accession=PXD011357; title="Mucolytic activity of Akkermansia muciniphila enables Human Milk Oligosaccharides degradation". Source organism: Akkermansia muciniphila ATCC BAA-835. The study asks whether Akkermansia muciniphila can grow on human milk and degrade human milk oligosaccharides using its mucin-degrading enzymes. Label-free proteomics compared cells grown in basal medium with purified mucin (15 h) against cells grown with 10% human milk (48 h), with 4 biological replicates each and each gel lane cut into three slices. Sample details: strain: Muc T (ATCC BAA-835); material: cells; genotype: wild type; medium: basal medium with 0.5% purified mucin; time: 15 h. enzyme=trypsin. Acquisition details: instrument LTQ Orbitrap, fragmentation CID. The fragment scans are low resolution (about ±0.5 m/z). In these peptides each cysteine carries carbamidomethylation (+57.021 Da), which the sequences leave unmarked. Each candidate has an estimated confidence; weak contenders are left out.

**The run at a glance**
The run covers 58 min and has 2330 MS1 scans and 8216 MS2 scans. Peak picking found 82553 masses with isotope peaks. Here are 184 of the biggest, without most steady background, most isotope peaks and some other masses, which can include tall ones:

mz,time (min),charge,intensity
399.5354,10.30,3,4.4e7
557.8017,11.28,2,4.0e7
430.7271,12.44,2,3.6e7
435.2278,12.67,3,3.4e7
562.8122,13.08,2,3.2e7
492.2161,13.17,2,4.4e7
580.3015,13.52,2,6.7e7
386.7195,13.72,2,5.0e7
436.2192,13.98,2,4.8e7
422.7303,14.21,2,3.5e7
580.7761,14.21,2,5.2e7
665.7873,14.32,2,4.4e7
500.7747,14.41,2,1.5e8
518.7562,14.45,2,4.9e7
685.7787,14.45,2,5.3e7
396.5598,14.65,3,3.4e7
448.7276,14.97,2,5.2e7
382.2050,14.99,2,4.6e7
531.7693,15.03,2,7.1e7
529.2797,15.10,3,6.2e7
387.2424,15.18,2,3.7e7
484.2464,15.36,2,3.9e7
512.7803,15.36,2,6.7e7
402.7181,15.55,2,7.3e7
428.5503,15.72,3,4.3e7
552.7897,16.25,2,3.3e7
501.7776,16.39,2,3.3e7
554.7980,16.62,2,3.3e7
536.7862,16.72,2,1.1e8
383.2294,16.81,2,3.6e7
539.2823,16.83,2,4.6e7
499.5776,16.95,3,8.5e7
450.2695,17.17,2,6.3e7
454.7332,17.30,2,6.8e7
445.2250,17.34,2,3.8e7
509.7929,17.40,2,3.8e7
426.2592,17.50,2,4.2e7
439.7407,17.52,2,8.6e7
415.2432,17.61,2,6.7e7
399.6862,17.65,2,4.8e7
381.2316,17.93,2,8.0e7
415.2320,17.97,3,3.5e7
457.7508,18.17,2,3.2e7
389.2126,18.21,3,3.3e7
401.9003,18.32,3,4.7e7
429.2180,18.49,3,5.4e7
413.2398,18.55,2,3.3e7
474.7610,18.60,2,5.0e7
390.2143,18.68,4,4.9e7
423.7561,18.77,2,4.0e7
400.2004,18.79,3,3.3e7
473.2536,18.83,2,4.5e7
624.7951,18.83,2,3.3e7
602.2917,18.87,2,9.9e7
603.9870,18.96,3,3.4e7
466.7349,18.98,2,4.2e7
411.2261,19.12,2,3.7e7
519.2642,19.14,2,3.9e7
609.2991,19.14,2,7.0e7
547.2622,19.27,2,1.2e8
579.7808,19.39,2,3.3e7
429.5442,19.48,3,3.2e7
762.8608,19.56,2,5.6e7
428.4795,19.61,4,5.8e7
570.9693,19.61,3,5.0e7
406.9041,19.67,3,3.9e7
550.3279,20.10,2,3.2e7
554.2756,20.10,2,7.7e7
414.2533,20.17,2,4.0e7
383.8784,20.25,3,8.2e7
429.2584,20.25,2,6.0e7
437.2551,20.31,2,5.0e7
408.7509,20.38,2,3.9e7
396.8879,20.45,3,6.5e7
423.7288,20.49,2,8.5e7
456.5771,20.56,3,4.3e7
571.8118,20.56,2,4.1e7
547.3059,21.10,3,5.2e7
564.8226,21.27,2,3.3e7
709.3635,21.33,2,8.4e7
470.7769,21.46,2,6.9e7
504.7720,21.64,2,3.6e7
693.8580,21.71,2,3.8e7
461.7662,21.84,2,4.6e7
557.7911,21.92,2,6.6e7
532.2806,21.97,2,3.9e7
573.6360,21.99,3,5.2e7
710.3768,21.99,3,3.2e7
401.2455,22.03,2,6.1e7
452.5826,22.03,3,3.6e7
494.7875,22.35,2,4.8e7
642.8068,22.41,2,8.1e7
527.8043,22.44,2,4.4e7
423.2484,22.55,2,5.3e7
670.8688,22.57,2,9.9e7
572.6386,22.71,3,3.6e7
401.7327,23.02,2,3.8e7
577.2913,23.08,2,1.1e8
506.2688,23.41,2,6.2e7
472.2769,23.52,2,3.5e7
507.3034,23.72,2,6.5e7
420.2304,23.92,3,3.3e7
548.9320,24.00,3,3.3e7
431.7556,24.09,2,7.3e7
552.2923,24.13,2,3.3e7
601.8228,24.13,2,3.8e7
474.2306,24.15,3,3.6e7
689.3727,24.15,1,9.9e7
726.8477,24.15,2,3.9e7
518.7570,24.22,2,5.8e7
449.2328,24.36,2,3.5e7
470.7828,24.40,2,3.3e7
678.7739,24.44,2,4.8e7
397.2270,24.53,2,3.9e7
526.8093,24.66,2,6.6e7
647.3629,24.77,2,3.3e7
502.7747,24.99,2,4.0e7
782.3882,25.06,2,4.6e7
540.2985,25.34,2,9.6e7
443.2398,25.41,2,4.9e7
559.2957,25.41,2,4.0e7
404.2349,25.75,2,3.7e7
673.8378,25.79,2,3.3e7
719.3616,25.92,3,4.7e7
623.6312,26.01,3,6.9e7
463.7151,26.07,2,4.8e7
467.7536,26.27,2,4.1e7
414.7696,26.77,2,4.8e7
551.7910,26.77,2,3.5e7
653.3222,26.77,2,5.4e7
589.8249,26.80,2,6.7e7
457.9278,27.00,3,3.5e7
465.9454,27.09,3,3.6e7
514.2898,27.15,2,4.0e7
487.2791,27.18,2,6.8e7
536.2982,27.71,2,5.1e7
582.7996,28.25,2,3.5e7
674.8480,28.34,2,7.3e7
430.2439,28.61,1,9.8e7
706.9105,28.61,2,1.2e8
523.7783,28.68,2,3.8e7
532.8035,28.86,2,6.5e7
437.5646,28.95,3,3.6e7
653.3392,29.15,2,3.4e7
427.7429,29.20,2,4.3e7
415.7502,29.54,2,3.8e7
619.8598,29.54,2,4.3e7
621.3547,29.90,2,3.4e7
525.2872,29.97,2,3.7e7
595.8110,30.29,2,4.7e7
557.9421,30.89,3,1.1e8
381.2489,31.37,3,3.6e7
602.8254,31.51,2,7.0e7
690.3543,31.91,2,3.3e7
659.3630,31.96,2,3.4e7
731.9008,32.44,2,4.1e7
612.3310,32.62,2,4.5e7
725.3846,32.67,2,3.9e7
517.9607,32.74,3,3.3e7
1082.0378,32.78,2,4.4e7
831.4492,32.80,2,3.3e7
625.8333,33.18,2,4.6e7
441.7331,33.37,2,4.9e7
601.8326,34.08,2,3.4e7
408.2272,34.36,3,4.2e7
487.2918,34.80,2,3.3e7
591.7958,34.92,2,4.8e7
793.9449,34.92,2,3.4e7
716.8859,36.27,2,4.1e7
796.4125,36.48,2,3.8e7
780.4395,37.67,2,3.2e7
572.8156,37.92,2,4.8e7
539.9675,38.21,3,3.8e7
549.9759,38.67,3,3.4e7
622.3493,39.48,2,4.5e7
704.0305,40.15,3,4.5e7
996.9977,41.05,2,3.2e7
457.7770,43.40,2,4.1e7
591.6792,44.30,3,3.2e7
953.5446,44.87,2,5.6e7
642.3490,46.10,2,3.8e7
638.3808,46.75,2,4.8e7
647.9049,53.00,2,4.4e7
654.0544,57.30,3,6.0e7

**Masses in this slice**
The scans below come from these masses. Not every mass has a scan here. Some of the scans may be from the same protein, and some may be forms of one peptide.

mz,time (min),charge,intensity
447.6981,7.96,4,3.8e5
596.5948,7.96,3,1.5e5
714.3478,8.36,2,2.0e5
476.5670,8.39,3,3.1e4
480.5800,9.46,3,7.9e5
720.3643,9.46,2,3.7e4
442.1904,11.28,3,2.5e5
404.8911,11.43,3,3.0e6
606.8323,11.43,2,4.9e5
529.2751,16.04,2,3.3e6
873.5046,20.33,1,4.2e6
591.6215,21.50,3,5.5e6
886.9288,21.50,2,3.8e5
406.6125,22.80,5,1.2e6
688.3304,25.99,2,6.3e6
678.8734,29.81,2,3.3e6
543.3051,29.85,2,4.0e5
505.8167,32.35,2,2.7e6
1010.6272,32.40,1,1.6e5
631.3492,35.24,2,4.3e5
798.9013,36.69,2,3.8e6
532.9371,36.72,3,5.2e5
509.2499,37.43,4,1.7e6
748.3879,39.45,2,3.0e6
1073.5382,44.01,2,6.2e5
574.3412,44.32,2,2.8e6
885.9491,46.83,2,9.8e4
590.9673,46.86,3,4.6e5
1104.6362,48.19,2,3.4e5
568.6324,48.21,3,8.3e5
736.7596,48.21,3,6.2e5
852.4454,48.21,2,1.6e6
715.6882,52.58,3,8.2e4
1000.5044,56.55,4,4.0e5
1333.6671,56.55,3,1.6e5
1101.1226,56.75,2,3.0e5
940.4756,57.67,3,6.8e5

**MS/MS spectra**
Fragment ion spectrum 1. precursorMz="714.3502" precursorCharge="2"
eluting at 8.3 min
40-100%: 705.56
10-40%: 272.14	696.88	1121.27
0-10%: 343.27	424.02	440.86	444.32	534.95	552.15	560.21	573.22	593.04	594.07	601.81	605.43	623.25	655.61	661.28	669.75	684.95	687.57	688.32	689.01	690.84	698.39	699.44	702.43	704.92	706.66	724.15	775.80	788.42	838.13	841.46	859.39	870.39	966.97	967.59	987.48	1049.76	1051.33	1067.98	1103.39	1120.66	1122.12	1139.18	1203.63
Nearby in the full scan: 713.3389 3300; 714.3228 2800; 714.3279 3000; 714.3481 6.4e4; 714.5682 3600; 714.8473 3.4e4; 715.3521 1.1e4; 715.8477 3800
Annotation: y2 = 272.14, y3 = 343.27, y7 = 788.42, y8 = 859.39, y9 = 987.48, b5-NH3 = 552.15, b6-NH3 = 623.25, precursor-H2O^2+ = 705.56
First choice: QPSQQATNETAPR (prob. 99%)
From: DNA ligase (ligA, B2UL69)

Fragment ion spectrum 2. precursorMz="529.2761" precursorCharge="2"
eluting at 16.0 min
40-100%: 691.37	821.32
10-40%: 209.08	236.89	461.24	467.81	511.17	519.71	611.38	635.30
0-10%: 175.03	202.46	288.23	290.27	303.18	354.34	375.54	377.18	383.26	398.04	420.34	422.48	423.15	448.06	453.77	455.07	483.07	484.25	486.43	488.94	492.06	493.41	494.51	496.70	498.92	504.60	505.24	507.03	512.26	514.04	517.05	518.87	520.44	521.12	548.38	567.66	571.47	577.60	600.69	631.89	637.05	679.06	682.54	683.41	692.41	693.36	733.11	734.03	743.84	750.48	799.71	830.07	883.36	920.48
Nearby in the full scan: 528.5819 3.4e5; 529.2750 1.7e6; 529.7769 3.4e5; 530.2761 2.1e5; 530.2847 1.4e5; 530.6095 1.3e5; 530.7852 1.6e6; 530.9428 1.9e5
Annotation: y1 = 175.03, y2 = 288.23, y5 = 635.30, y7 = 821.32, y8 = 920.48, y8^2+ = 461.24, b2 = 236.89, b4 = 423.15, b8 = 883.36, a2 = 209.08, precursor-H2O^2+ = 520.44
First choice: HVADSPYLR (prob. 99%)
From: DNA ligase (ligA, B2UL69)

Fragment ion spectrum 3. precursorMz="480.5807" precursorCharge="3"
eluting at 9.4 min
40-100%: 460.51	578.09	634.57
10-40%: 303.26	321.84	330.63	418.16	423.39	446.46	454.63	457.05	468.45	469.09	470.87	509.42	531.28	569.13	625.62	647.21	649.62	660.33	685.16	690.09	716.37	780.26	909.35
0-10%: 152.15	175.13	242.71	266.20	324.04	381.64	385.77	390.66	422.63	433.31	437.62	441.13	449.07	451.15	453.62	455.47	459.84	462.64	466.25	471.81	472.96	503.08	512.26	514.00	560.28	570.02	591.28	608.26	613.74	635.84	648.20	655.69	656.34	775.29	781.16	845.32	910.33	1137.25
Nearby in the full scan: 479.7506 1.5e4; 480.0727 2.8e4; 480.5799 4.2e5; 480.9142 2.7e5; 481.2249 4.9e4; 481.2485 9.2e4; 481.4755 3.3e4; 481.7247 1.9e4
Annotation: y2 = 303.26, y2^2+ = 152.15, y3 = 418.16, y4 = 531.28, y4^2+ = 266.20, y5 = 660.33, y5^2+ = 330.63, y6 = 775.29, y8^2+ = 509.42, y9^2+ = 578.09, y10^2+ = 634.57, y11^2+ = 685.16, y11^3+ = 457.05, b7 = 780.26, b7^2+ = 390.66, b8 = 909.35, b8-H2O^2+ = 446.46, y10^3+ or b4 = 423.39, b11^2+ or b6-H2O = 647.21, b7 iso1 = 781.16, b8 iso1 = 910.33
First choice: ATLHNQDEIDRK (prob. 99%)
From: DNA ligase (ligA, B2UL69)

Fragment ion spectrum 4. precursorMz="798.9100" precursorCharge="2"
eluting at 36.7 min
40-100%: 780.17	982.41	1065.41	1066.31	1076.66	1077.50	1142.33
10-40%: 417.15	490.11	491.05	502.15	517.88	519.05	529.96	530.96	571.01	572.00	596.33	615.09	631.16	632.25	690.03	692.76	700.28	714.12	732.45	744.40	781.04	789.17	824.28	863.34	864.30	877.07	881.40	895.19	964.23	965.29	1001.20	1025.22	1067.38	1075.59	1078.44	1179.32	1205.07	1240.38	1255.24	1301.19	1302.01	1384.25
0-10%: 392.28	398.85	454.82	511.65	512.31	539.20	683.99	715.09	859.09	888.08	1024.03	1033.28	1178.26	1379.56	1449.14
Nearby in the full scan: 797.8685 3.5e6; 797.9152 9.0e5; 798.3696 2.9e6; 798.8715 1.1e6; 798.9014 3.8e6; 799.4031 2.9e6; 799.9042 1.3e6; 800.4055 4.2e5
Annotation: y4 = 392.28, y5 = 539.20, y6 = 596.33, y8 = 824.28, y9 = 881.40, y10 = 982.41, y11 = 1142.33, y12 = 1255.24, y13^2+ = 692.76, b5 = 615.09, b8 = 888.08, b9 = 1001.20, b13 = 1379.56, y9-H2O = 863.34
First choice: VIELCTGDLGFSSAK (prob. 90%)
From: Serine--tRNA ligase (serS, B2UPP6)

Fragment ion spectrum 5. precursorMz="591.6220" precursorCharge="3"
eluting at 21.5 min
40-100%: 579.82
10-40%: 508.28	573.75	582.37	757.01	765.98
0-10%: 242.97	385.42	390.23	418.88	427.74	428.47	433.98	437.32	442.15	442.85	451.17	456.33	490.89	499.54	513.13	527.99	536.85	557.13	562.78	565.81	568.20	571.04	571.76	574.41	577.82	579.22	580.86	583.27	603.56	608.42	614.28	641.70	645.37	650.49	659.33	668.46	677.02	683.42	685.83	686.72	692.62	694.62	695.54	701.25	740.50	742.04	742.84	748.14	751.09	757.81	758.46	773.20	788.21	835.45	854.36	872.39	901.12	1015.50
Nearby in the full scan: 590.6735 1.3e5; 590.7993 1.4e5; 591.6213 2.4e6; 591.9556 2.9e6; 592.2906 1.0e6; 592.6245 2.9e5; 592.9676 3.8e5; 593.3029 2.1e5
Annotation: y4 = 456.33, y5 = 557.13, y6 = 614.28, y8 = 758.46, y9 = 872.39, y14^2+ = 765.98, b2 = 242.97, b8^2+ = 508.28, b9^2+ = 536.85, b10^2+ = 579.82, y14-H2O^2+ = 757.01
First choice: NQFCHTLNGSGTALPR (prob. 99%)
From: Serine--tRNA ligase (serS, B2UPP6)

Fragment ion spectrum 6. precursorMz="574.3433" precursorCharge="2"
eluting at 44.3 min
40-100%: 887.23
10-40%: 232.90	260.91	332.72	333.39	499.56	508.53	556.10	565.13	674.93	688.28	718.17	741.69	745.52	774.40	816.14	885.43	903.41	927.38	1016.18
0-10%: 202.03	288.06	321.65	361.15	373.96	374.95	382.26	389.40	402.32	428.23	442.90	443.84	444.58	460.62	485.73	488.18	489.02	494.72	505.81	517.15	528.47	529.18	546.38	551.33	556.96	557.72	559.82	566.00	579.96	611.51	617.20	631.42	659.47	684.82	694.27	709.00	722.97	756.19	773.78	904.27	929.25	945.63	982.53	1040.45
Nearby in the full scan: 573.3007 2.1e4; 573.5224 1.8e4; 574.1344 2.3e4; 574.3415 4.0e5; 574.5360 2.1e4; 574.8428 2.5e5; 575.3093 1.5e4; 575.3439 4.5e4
Annotation: y8 = 774.40, y9 = 887.23, b2 = 260.91, b3 = 373.96, b5 = 617.20, b8 = 816.14, b9 = 903.41, b10 = 1016.18, b10^2+ = 508.53, y8-H2O = 756.19, b9-H2O = 885.43, b10-H2O^2+ = 499.56, a2 = 232.90, precursor-H2O^2+ = 565.13, b9 iso1 = 904.27
First choice: FLLDKGAASLL (prob. 99%)
From: Glucosamine-6-phosphate deaminase (nagB, B2UN29)

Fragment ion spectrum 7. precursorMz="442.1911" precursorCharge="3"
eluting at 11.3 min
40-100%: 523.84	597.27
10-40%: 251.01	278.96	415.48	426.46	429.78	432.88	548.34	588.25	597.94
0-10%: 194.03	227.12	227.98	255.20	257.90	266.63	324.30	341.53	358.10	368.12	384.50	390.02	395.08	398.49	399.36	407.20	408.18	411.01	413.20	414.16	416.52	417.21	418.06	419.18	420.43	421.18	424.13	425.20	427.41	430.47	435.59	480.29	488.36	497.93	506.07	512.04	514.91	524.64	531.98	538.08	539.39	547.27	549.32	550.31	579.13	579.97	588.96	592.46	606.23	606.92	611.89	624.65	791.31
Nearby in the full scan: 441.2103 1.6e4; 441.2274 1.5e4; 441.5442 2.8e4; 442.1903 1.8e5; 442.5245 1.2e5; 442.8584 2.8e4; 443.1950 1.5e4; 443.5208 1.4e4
Annotation: y7^2+ = 415.48, y8^2+ = 480.29, y9^2+ = 523.84, y10^2+ = 597.27, b2 = 278.96, y9-H2O^2+ = 514.91, y10-H2O^2+ = 588.25, a2 = 251.01
First choice: MFSETHSDSQR (prob. 99%)
From: histidine kinase (Amuc_0827, B2UQC5)

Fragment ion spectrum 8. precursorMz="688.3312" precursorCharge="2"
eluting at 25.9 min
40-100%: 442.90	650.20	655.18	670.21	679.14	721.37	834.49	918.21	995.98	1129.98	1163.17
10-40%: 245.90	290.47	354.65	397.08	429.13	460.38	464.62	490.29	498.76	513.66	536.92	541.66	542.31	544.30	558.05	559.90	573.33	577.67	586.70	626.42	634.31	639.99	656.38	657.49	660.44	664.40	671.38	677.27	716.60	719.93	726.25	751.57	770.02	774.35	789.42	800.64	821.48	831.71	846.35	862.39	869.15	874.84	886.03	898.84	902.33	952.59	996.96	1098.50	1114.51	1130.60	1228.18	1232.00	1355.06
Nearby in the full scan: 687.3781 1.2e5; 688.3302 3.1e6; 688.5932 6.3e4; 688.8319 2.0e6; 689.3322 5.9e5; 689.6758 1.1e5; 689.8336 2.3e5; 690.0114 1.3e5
Annotation: y2 = 245.90, y4 = 490.29, y5 = 650.20, y6 = 721.37, y7 = 834.49, y10 = 1163.17, b5 = 542.31, b6 = 655.18, b7 = 726.25, b10 = 1130.60, precursor-H2O^2+ = 679.14, b6 iso1 = 656.38
First choice: LVDDVLACDEAR (prob. 99%)
From: Serine--tRNA ligase (serS, B2UPP6)

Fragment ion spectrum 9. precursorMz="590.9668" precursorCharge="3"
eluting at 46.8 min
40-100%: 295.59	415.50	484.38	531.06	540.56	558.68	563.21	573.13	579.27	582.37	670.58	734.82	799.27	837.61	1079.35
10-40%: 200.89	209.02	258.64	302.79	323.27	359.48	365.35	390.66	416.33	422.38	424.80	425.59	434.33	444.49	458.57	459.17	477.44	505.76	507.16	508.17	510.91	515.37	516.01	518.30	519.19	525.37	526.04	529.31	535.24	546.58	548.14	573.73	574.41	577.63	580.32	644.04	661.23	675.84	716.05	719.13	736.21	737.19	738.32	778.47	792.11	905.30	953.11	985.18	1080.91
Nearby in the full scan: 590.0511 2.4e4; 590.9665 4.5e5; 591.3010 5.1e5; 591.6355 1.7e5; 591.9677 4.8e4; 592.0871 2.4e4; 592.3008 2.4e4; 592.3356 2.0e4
Annotation: y4 = 579.27, y8^2+ = 518.30, b2 = 209.02, b7 = 736.21, b8^2+ = 425.59, b10 = 1079.35, b10^2+ = 540.56, b12^2+ = 670.58, b13^2+ = 734.82, b14^2+ = 799.27, y4 iso1 = 580.32
First choice: HAVPMLSIDDIFEQR (prob. 95%)
From: DNA ligase (ligA, B2UL69)

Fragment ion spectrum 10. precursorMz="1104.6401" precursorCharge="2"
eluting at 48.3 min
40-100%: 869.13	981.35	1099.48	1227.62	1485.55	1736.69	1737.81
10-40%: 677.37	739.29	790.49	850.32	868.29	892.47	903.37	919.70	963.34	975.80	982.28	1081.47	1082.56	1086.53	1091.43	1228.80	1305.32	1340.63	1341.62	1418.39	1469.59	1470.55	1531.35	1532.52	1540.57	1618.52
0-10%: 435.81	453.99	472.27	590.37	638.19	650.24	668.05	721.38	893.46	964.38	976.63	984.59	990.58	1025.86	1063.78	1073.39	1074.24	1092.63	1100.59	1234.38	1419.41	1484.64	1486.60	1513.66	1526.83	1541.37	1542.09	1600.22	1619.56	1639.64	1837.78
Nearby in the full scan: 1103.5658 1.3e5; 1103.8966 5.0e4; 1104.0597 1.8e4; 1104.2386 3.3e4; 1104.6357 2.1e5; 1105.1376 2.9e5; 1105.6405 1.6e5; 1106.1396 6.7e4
Annotation: y6 = 590.37, y7 = 677.37, y8 = 790.49, y9 = 903.37, y11 = 1099.48, y12 = 1227.62, y13 = 1340.63, y14 = 1469.59, y15 = 1540.57, y16 = 1639.64, y17 = 1736.69, y17^2+ = 869.13, y18 = 1837.78, y18^2+ = 919.70, y19^2+ = 975.80, b5 = 472.27, b7 = 668.05, b8 = 739.29, b9 = 868.29, b10 = 981.35, y10-H2O = 984.59, y11-NH3 = 1082.56, b5-H2O = 453.99, b7-H2O = 650.24, b8-H2O = 721.38, b9-H2O = 850.32, b10-H2O = 963.34, b11-H2O = 1091.43, b15-H2O = 1513.66, y11-H2O or a11 = 1081.47, b10-H2O iso1 = 964.38, b10 iso1 = 982.28, b11-H2O iso1 = 1092.63, y11 iso1 = 1100.59, y12 iso1 = 1228.80, y13 iso1 = 1341.62, y14 iso1 = 1470.55, y17 iso1 = 1737.81
First choice: TGVLTPVAELQPVLLSGSTVAR (prob. 99%)
From: DNA ligase (ligA, B2UL69)

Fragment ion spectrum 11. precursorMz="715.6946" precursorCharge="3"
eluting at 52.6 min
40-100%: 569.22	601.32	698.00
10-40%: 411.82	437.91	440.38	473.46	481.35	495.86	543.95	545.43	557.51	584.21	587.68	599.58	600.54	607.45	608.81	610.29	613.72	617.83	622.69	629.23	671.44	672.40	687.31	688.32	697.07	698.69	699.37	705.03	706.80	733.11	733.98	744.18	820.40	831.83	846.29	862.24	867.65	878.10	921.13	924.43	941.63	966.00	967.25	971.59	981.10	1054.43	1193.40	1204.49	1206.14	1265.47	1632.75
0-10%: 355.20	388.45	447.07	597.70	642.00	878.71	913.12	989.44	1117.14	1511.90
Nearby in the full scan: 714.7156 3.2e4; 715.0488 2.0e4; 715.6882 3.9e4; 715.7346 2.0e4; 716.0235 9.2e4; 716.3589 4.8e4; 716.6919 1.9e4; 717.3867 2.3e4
Annotation: no assignments
First choice: no peptide assigned

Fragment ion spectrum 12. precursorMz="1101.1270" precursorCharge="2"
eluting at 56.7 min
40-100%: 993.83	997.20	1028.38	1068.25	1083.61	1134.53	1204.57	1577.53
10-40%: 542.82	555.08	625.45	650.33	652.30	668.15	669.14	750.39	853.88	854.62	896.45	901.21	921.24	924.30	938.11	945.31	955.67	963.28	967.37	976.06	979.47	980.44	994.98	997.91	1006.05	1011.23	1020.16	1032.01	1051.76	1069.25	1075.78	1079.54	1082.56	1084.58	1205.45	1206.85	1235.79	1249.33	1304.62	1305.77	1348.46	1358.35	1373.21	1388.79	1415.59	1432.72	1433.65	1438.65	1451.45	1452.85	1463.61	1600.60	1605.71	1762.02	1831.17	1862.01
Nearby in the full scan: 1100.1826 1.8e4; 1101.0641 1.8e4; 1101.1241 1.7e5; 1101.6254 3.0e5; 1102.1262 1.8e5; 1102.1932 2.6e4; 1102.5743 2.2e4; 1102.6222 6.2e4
Annotation: y10 = 1204.57, y11 = 1305.77, y13 = 1433.65, y15 = 1605.71, b10 = 896.45, b11 = 997.20, b14 = 1304.62, b7-NH3 = 650.33, b11-H2O = 979.47, y6 or b8-H2O = 750.39, y10 iso1 = 1205.45
First choice: NVVLGLATGATPLPFYAELVR (prob. 90%)
From: Glucosamine-6-phosphate deaminase (nagB, B2UN29)

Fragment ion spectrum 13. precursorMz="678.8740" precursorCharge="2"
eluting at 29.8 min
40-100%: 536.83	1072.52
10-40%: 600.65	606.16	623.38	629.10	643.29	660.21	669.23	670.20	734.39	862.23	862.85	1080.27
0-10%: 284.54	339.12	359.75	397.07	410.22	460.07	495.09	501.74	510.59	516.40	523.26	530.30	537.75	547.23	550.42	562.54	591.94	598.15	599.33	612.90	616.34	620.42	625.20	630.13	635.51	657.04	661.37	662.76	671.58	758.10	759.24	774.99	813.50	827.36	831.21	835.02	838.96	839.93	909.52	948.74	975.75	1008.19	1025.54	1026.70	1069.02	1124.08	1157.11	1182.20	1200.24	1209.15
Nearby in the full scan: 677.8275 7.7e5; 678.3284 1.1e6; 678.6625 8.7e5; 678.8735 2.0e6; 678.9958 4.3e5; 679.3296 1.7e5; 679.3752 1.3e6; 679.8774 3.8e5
Annotation: y4 = 530.30, y6 = 734.39, y7 = 862.23, y8 = 975.75, y9 = 1072.52, y9^2+ = 536.83, y11^2+ = 600.65, b7 = 623.38, b9 = 827.36, y5-NH3 = 660.21, b7-NH3 = 606.16, precursor-H2O^2+ = 670.20, y5-NH3 iso1 = 661.37
First choice: VGGAPLQGFNQIR (prob. 99%)
From: DNA ligase (ligA, B2UL69)

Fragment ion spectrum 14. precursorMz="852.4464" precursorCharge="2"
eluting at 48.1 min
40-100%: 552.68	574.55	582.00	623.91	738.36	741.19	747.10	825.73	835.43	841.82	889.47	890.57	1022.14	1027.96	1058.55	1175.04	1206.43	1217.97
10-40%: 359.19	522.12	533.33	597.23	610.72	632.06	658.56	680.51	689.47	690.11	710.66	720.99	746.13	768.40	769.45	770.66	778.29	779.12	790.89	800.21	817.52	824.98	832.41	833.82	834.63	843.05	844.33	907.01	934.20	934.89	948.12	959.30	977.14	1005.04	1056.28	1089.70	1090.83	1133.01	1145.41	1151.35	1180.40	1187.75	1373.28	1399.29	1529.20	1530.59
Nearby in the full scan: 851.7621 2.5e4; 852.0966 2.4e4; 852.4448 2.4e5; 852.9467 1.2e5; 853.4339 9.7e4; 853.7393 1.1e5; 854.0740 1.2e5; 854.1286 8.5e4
Annotation: y3 = 359.19, y6 = 658.56, y8 = 832.41, y9 = 889.47, y11 = 1089.70, b10 = 959.30, b12 = 1145.41, b6-H2O = 597.23
First choice: SALDVESIGSSVAEALR (prob. 90%)
From: DNA ligase (ligA, B2UL69)

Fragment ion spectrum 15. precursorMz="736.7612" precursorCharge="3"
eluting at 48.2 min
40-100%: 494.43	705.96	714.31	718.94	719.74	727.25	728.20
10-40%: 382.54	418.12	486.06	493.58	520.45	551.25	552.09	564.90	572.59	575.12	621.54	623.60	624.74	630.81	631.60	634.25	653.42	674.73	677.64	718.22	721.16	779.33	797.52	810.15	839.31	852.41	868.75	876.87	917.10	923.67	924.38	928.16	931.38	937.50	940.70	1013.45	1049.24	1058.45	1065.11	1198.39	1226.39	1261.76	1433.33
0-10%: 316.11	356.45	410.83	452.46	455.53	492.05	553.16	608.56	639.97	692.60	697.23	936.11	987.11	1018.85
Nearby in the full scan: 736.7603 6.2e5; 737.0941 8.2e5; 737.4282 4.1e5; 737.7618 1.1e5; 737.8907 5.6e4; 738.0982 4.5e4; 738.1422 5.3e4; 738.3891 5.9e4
Annotation: y9^2+ = 452.46, b13^2+ = 653.42, b16^2+ = 810.15, b6-H2O = 551.25, b19-H2O^2+ = 923.67
First choice: TGVLTPVAELQPVLLSGSTVAR (prob. 60%)
From: DNA ligase (ligA, B2UL69), if the peptide is right

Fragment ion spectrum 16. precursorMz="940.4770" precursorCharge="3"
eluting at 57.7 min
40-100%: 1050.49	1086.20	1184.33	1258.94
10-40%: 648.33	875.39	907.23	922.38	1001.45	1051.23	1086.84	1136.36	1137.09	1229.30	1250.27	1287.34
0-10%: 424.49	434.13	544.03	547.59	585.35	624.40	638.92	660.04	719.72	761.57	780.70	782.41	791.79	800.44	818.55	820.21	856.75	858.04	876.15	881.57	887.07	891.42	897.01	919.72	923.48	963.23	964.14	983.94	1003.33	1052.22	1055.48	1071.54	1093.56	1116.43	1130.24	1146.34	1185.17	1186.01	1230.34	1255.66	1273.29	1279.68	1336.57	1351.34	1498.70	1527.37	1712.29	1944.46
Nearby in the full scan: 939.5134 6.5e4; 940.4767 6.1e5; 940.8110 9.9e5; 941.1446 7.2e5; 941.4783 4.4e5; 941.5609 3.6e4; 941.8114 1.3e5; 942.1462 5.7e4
Annotation: y4 = 434.13, y6 = 648.33, y9 = 875.39, b7 = 660.04, b10 = 887.07, b12 = 1130.24, b13 = 1229.30, b17^2+ = 800.44, b18^2+ = 856.75, b19^2+ = 907.23, b20 = 1944.46, b21^2+ = 1001.45, b22^2+ = 1051.23, b23^2+ = 1086.20, b24^2+ = 1137.09, b26^2+ = 1258.94, b27^2+ = 1287.34, y22-H2O^2+ = 1071.54, b25-H2O^2+ = 1184.33, b13 iso1 = 1230.34
First choice: SDAAPAFGGIENVPTTAITMGVATIMGAR (prob. 90%)
From: Glucosamine-6-phosphate deaminase (nagB, B2UN29)

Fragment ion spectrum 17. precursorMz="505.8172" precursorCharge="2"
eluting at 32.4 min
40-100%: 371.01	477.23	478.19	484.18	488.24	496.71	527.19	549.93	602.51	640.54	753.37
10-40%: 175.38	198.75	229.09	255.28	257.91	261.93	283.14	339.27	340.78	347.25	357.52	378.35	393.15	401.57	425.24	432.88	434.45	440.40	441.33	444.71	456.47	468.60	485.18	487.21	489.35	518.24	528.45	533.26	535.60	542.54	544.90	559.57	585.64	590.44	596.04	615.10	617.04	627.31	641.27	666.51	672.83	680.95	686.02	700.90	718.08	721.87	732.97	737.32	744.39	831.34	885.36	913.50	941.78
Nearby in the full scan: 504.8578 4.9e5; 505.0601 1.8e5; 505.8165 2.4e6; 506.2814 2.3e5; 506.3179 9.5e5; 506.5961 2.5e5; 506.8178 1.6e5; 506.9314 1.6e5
Annotation: y5 = 527.19, y7 = 753.37, b3 = 257.91, b4 = 371.01, b5 = 484.18, precursor-H2O^2+ = 496.71, b5 iso1 = 485.18
First choice: AGEIIPAVLK (prob. 90%)
From: DNA ligase (ligA, B2UL69)

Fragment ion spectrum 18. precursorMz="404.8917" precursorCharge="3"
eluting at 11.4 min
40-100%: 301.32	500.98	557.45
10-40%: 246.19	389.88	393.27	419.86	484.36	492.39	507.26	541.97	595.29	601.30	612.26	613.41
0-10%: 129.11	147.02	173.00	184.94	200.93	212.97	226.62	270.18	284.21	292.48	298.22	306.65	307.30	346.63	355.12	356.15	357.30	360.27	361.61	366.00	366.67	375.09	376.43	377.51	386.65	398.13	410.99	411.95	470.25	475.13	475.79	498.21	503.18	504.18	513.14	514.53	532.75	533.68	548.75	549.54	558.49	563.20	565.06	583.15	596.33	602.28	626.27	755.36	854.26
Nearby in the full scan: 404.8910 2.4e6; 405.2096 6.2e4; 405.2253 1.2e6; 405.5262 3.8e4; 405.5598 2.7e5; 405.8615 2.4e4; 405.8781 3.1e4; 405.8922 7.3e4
Annotation: y1 = 147.02, y2 = 246.19, y3 = 375.09, y4 = 504.18, y5 = 601.30, y5^2+ = 301.32, y8^2+ = 500.98, y9^2+ = 557.45, b2 = 212.97, b4 = 498.21, b5 = 612.26, b5^2+ = 306.65, b6^2+ = 355.12, b7^2+ = 419.86, b8^2+ = 484.36, b9^2+ = 533.68, y1-H2O = 129.11, b5-NH3 = 595.29, b3^2+ or a2 = 184.94, y9-NH3^2+ or y9-H2O^2+ = 548.75, b5-NH3 iso1 = 596.33, y5 iso1 = 602.28, b5 iso1 = 613.41
First choice: VIRENPEEVK (prob. 99%)
From: Serine--tRNA ligase (serS, B2UPP6)

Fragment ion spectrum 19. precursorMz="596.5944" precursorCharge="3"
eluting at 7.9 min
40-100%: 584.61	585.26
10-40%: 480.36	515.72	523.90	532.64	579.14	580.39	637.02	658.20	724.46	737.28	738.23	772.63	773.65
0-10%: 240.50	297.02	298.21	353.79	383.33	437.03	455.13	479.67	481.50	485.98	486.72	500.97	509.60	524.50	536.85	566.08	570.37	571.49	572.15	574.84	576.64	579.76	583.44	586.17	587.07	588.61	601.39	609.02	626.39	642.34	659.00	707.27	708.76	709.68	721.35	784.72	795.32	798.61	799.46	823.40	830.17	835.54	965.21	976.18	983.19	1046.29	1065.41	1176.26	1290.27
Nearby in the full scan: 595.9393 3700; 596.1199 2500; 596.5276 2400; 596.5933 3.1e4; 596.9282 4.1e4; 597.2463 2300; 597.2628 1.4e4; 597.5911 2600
Annotation: y3 = 383.33, y4 = 480.36, y6 = 724.46, y7 = 795.32, y12^2+ = 658.20, y14^2+ = 737.28, y15^3+ = 515.72, y16^2+ = 830.17, b6-H2O = 570.37, y10^2+ or b11^2+ = 532.64, y4 iso1 = 481.50
First choice: ENAGTDHPGNAEDPAHR (prob. 99%)
From: DNA ligase (ligA, B2UL69)

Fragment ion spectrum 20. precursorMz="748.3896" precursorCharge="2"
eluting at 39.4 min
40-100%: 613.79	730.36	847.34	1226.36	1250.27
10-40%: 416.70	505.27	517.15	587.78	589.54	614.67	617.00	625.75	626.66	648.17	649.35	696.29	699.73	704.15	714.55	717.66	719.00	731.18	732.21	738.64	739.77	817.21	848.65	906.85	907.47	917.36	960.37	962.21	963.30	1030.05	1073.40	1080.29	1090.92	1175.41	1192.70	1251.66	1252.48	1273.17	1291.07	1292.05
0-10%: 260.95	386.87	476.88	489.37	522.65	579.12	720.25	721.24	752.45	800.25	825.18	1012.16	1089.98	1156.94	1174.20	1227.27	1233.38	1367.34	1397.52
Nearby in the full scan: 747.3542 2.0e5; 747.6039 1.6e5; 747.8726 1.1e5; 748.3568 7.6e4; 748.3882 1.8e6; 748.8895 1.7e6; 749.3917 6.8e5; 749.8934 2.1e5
Annotation: y7 = 917.36, y10 = 1226.36, y10^2+ = 613.79, y10 iso1 = 1227.27
First choice: LGVPVISEEDFYK (prob. 90%)
From: DNA ligase (ligA, B2UL69)

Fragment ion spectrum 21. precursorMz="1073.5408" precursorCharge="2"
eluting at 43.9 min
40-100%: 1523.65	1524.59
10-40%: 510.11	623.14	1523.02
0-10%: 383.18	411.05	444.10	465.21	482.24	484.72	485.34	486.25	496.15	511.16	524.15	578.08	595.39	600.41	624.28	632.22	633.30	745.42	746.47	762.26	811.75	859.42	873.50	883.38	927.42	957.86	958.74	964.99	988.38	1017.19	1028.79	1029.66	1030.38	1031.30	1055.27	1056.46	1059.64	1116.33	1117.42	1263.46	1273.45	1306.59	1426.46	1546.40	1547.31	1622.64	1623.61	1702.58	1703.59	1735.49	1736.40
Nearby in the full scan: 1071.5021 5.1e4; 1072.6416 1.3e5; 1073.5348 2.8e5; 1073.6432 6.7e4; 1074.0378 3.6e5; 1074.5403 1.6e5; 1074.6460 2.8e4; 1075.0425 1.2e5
Annotation: y10 = 1116.33, y11 = 1263.46, y13 = 1523.65, y14 = 1622.64, b4 = 411.05, b5 = 524.15, b6 = 623.14, b9 = 1030.38, b12 = 1273.45, b15 = 1702.58, a5 = 496.15, b6 iso1 = 624.28, b9 iso1 = 1031.30, y10 iso1 = 1117.42, y13 iso1 = 1524.59, y14 iso1 = 1623.61, b15 iso1 = 1703.59
First choice: IPEALVPYFGADCIRPEQA (prob. 99%)
From: Serine--tRNA ligase (serS, B2UPP6)

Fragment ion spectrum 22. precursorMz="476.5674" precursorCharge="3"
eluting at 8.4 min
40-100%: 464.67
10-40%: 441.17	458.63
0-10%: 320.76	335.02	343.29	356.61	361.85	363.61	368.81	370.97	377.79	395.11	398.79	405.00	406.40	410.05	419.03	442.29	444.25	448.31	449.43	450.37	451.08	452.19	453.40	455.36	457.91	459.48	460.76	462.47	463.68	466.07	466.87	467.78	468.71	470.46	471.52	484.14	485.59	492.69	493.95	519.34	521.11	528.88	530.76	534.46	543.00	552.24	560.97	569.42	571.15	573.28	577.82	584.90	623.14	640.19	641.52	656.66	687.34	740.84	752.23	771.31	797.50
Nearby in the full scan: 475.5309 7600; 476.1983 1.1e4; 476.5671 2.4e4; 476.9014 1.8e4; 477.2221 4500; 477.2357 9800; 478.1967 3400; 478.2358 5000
Annotation: y3 = 343.29, y4 = 444.25, y5 = 573.28, b4 = 441.17, b6 = 640.19, b4 iso1 = 442.29
First choice: QPSQQATNETAPR (prob. 99%)
From: DNA ligase (ligA, B2UL69)

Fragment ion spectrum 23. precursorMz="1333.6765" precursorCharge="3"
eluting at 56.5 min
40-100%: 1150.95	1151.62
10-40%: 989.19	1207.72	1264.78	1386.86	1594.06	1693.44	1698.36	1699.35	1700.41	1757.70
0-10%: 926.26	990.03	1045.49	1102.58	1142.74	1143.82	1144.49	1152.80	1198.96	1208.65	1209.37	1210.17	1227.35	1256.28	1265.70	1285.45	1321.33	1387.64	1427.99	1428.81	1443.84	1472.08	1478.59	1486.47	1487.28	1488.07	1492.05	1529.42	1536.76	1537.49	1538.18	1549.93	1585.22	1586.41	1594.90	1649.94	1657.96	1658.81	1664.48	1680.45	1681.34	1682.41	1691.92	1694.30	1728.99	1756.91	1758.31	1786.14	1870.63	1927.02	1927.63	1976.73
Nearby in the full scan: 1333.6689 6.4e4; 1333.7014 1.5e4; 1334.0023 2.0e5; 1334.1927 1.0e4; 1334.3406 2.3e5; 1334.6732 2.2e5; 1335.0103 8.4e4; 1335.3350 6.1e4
Annotation: y11 = 1144.49, y18^2+ = 989.19, y19^2+ = 1045.49, y20^2+ = 1102.58, y21^2+ = 1150.95, y22^2+ = 1207.72, y23^2+ = 1264.78, y25^2+ = 1386.86, y28^2+ = 1537.49, y29^2+ = 1594.06, y30^2+ = 1657.96, y31^2+ = 1693.44, y32^2+ = 1728.99, y33^2+ = 1786.14, b29^2+ = 1549.93, b33^2+ = 1757.70, b35^2+ = 1870.63, b36^2+ = 1927.02
First choice: VAEENAAQLTSLLMNIPNLPHLECPVGADETANPEIK (prob. 90%)
From: Serine--tRNA ligase (serS, B2UPP6)

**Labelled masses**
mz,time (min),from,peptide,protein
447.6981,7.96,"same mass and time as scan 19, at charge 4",ENAGTDHPGNAEDPAHR,ligA
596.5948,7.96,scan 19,ENAGTDHPGNAEDPAHR,ligA
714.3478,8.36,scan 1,QPSQQATNETAPR,ligA
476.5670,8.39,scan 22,QPSQQATNETAPR,ligA
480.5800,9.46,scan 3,ATLHNQDEIDRK,ligA
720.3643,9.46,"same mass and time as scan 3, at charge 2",ATLHNQDEIDRK,ligA
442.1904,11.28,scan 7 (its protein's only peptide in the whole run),MFSETHSDSQR,histidine kinase (B2UQC5) (rests on one peptide)
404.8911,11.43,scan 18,VIRENPEEVK,serS
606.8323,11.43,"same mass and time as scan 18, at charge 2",VIRENPEEVK,serS
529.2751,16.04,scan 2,HVADSPYLR,ligA
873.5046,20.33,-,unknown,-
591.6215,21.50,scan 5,NQFCHTLNGSGTALPR,serS
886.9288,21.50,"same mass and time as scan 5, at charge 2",NQFCHTLNGSGTALPR,serS
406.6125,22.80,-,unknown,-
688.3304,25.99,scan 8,LVDDVLACDEAR,serS
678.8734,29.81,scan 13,VGGAPLQGFNQIR,ligA
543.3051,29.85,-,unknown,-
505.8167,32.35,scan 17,AGEIIPAVLK,ligA
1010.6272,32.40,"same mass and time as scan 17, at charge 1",AGEIIPAVLK,ligA
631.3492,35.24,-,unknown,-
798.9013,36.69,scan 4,VIELCTGDLGFSSAK,serS
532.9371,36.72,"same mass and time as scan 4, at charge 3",VIELCTGDLGFSSAK,serS
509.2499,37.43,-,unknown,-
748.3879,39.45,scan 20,LGVPVISEEDFYK,ligA
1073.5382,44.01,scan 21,IPEALVPYFGADCIRPEQA,serS
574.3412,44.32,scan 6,FLLDKGAASLL,nagB
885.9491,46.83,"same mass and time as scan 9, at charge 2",HAVPMLSIDDIFEQR,ligA
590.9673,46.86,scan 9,HAVPMLSIDDIFEQR,ligA
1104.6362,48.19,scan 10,TGVLTPVAELQPVLLSGSTVAR,ligA
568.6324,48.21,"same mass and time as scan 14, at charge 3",SALDVESIGSSVAEALR,ligA
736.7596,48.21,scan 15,TGVLTPVAELQPVLLSGSTVAR (uncertain),"ligA, if the peptide is right"
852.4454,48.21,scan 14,SALDVESIGSSVAEALR,ligA
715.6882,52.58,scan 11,unknown,-
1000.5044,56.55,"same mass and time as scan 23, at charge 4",VAEENAAQLTSLLMNIPNLPHLECPVGADETANPEIK,serS
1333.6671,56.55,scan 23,VAEENAAQLTSLLMNIPNLPHLECPVGADETANPEIK,serS
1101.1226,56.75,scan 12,NVVLGLATGATPLPFYAELVR,nagB
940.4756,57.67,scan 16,SDAAPAFGGIENVPTTAITMGVATIMGAR,nagB

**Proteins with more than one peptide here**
- Scans 1, 2, 3, 9, 10, 13, 14, 17, 19, 20 and 22: 10 peptides of DNA ligase (ligA, B2UL69). These scans cover residues 13-25, 31-47, 103-130, 379-412, 425-434, 495-511, 593-601 and 778-790 of its 794 residues. Scan 15 may belong here too.
- Scans 4, 5, 8, 18, 21 and 23: 6 peptides of Serine--tRNA ligase (serS, B2UPP6). These scans cover residues 6-15, 28-39, 90-126, 319-333, 375-390 and 408-426 of its 426 residues.
- Scans 6, 12 and 16: 3 peptides of Glucosamine-6-phosphate deaminase (nagB, B2UN29). These scans cover residues 89-109, 225-253 and 293-303 of its 303 residues.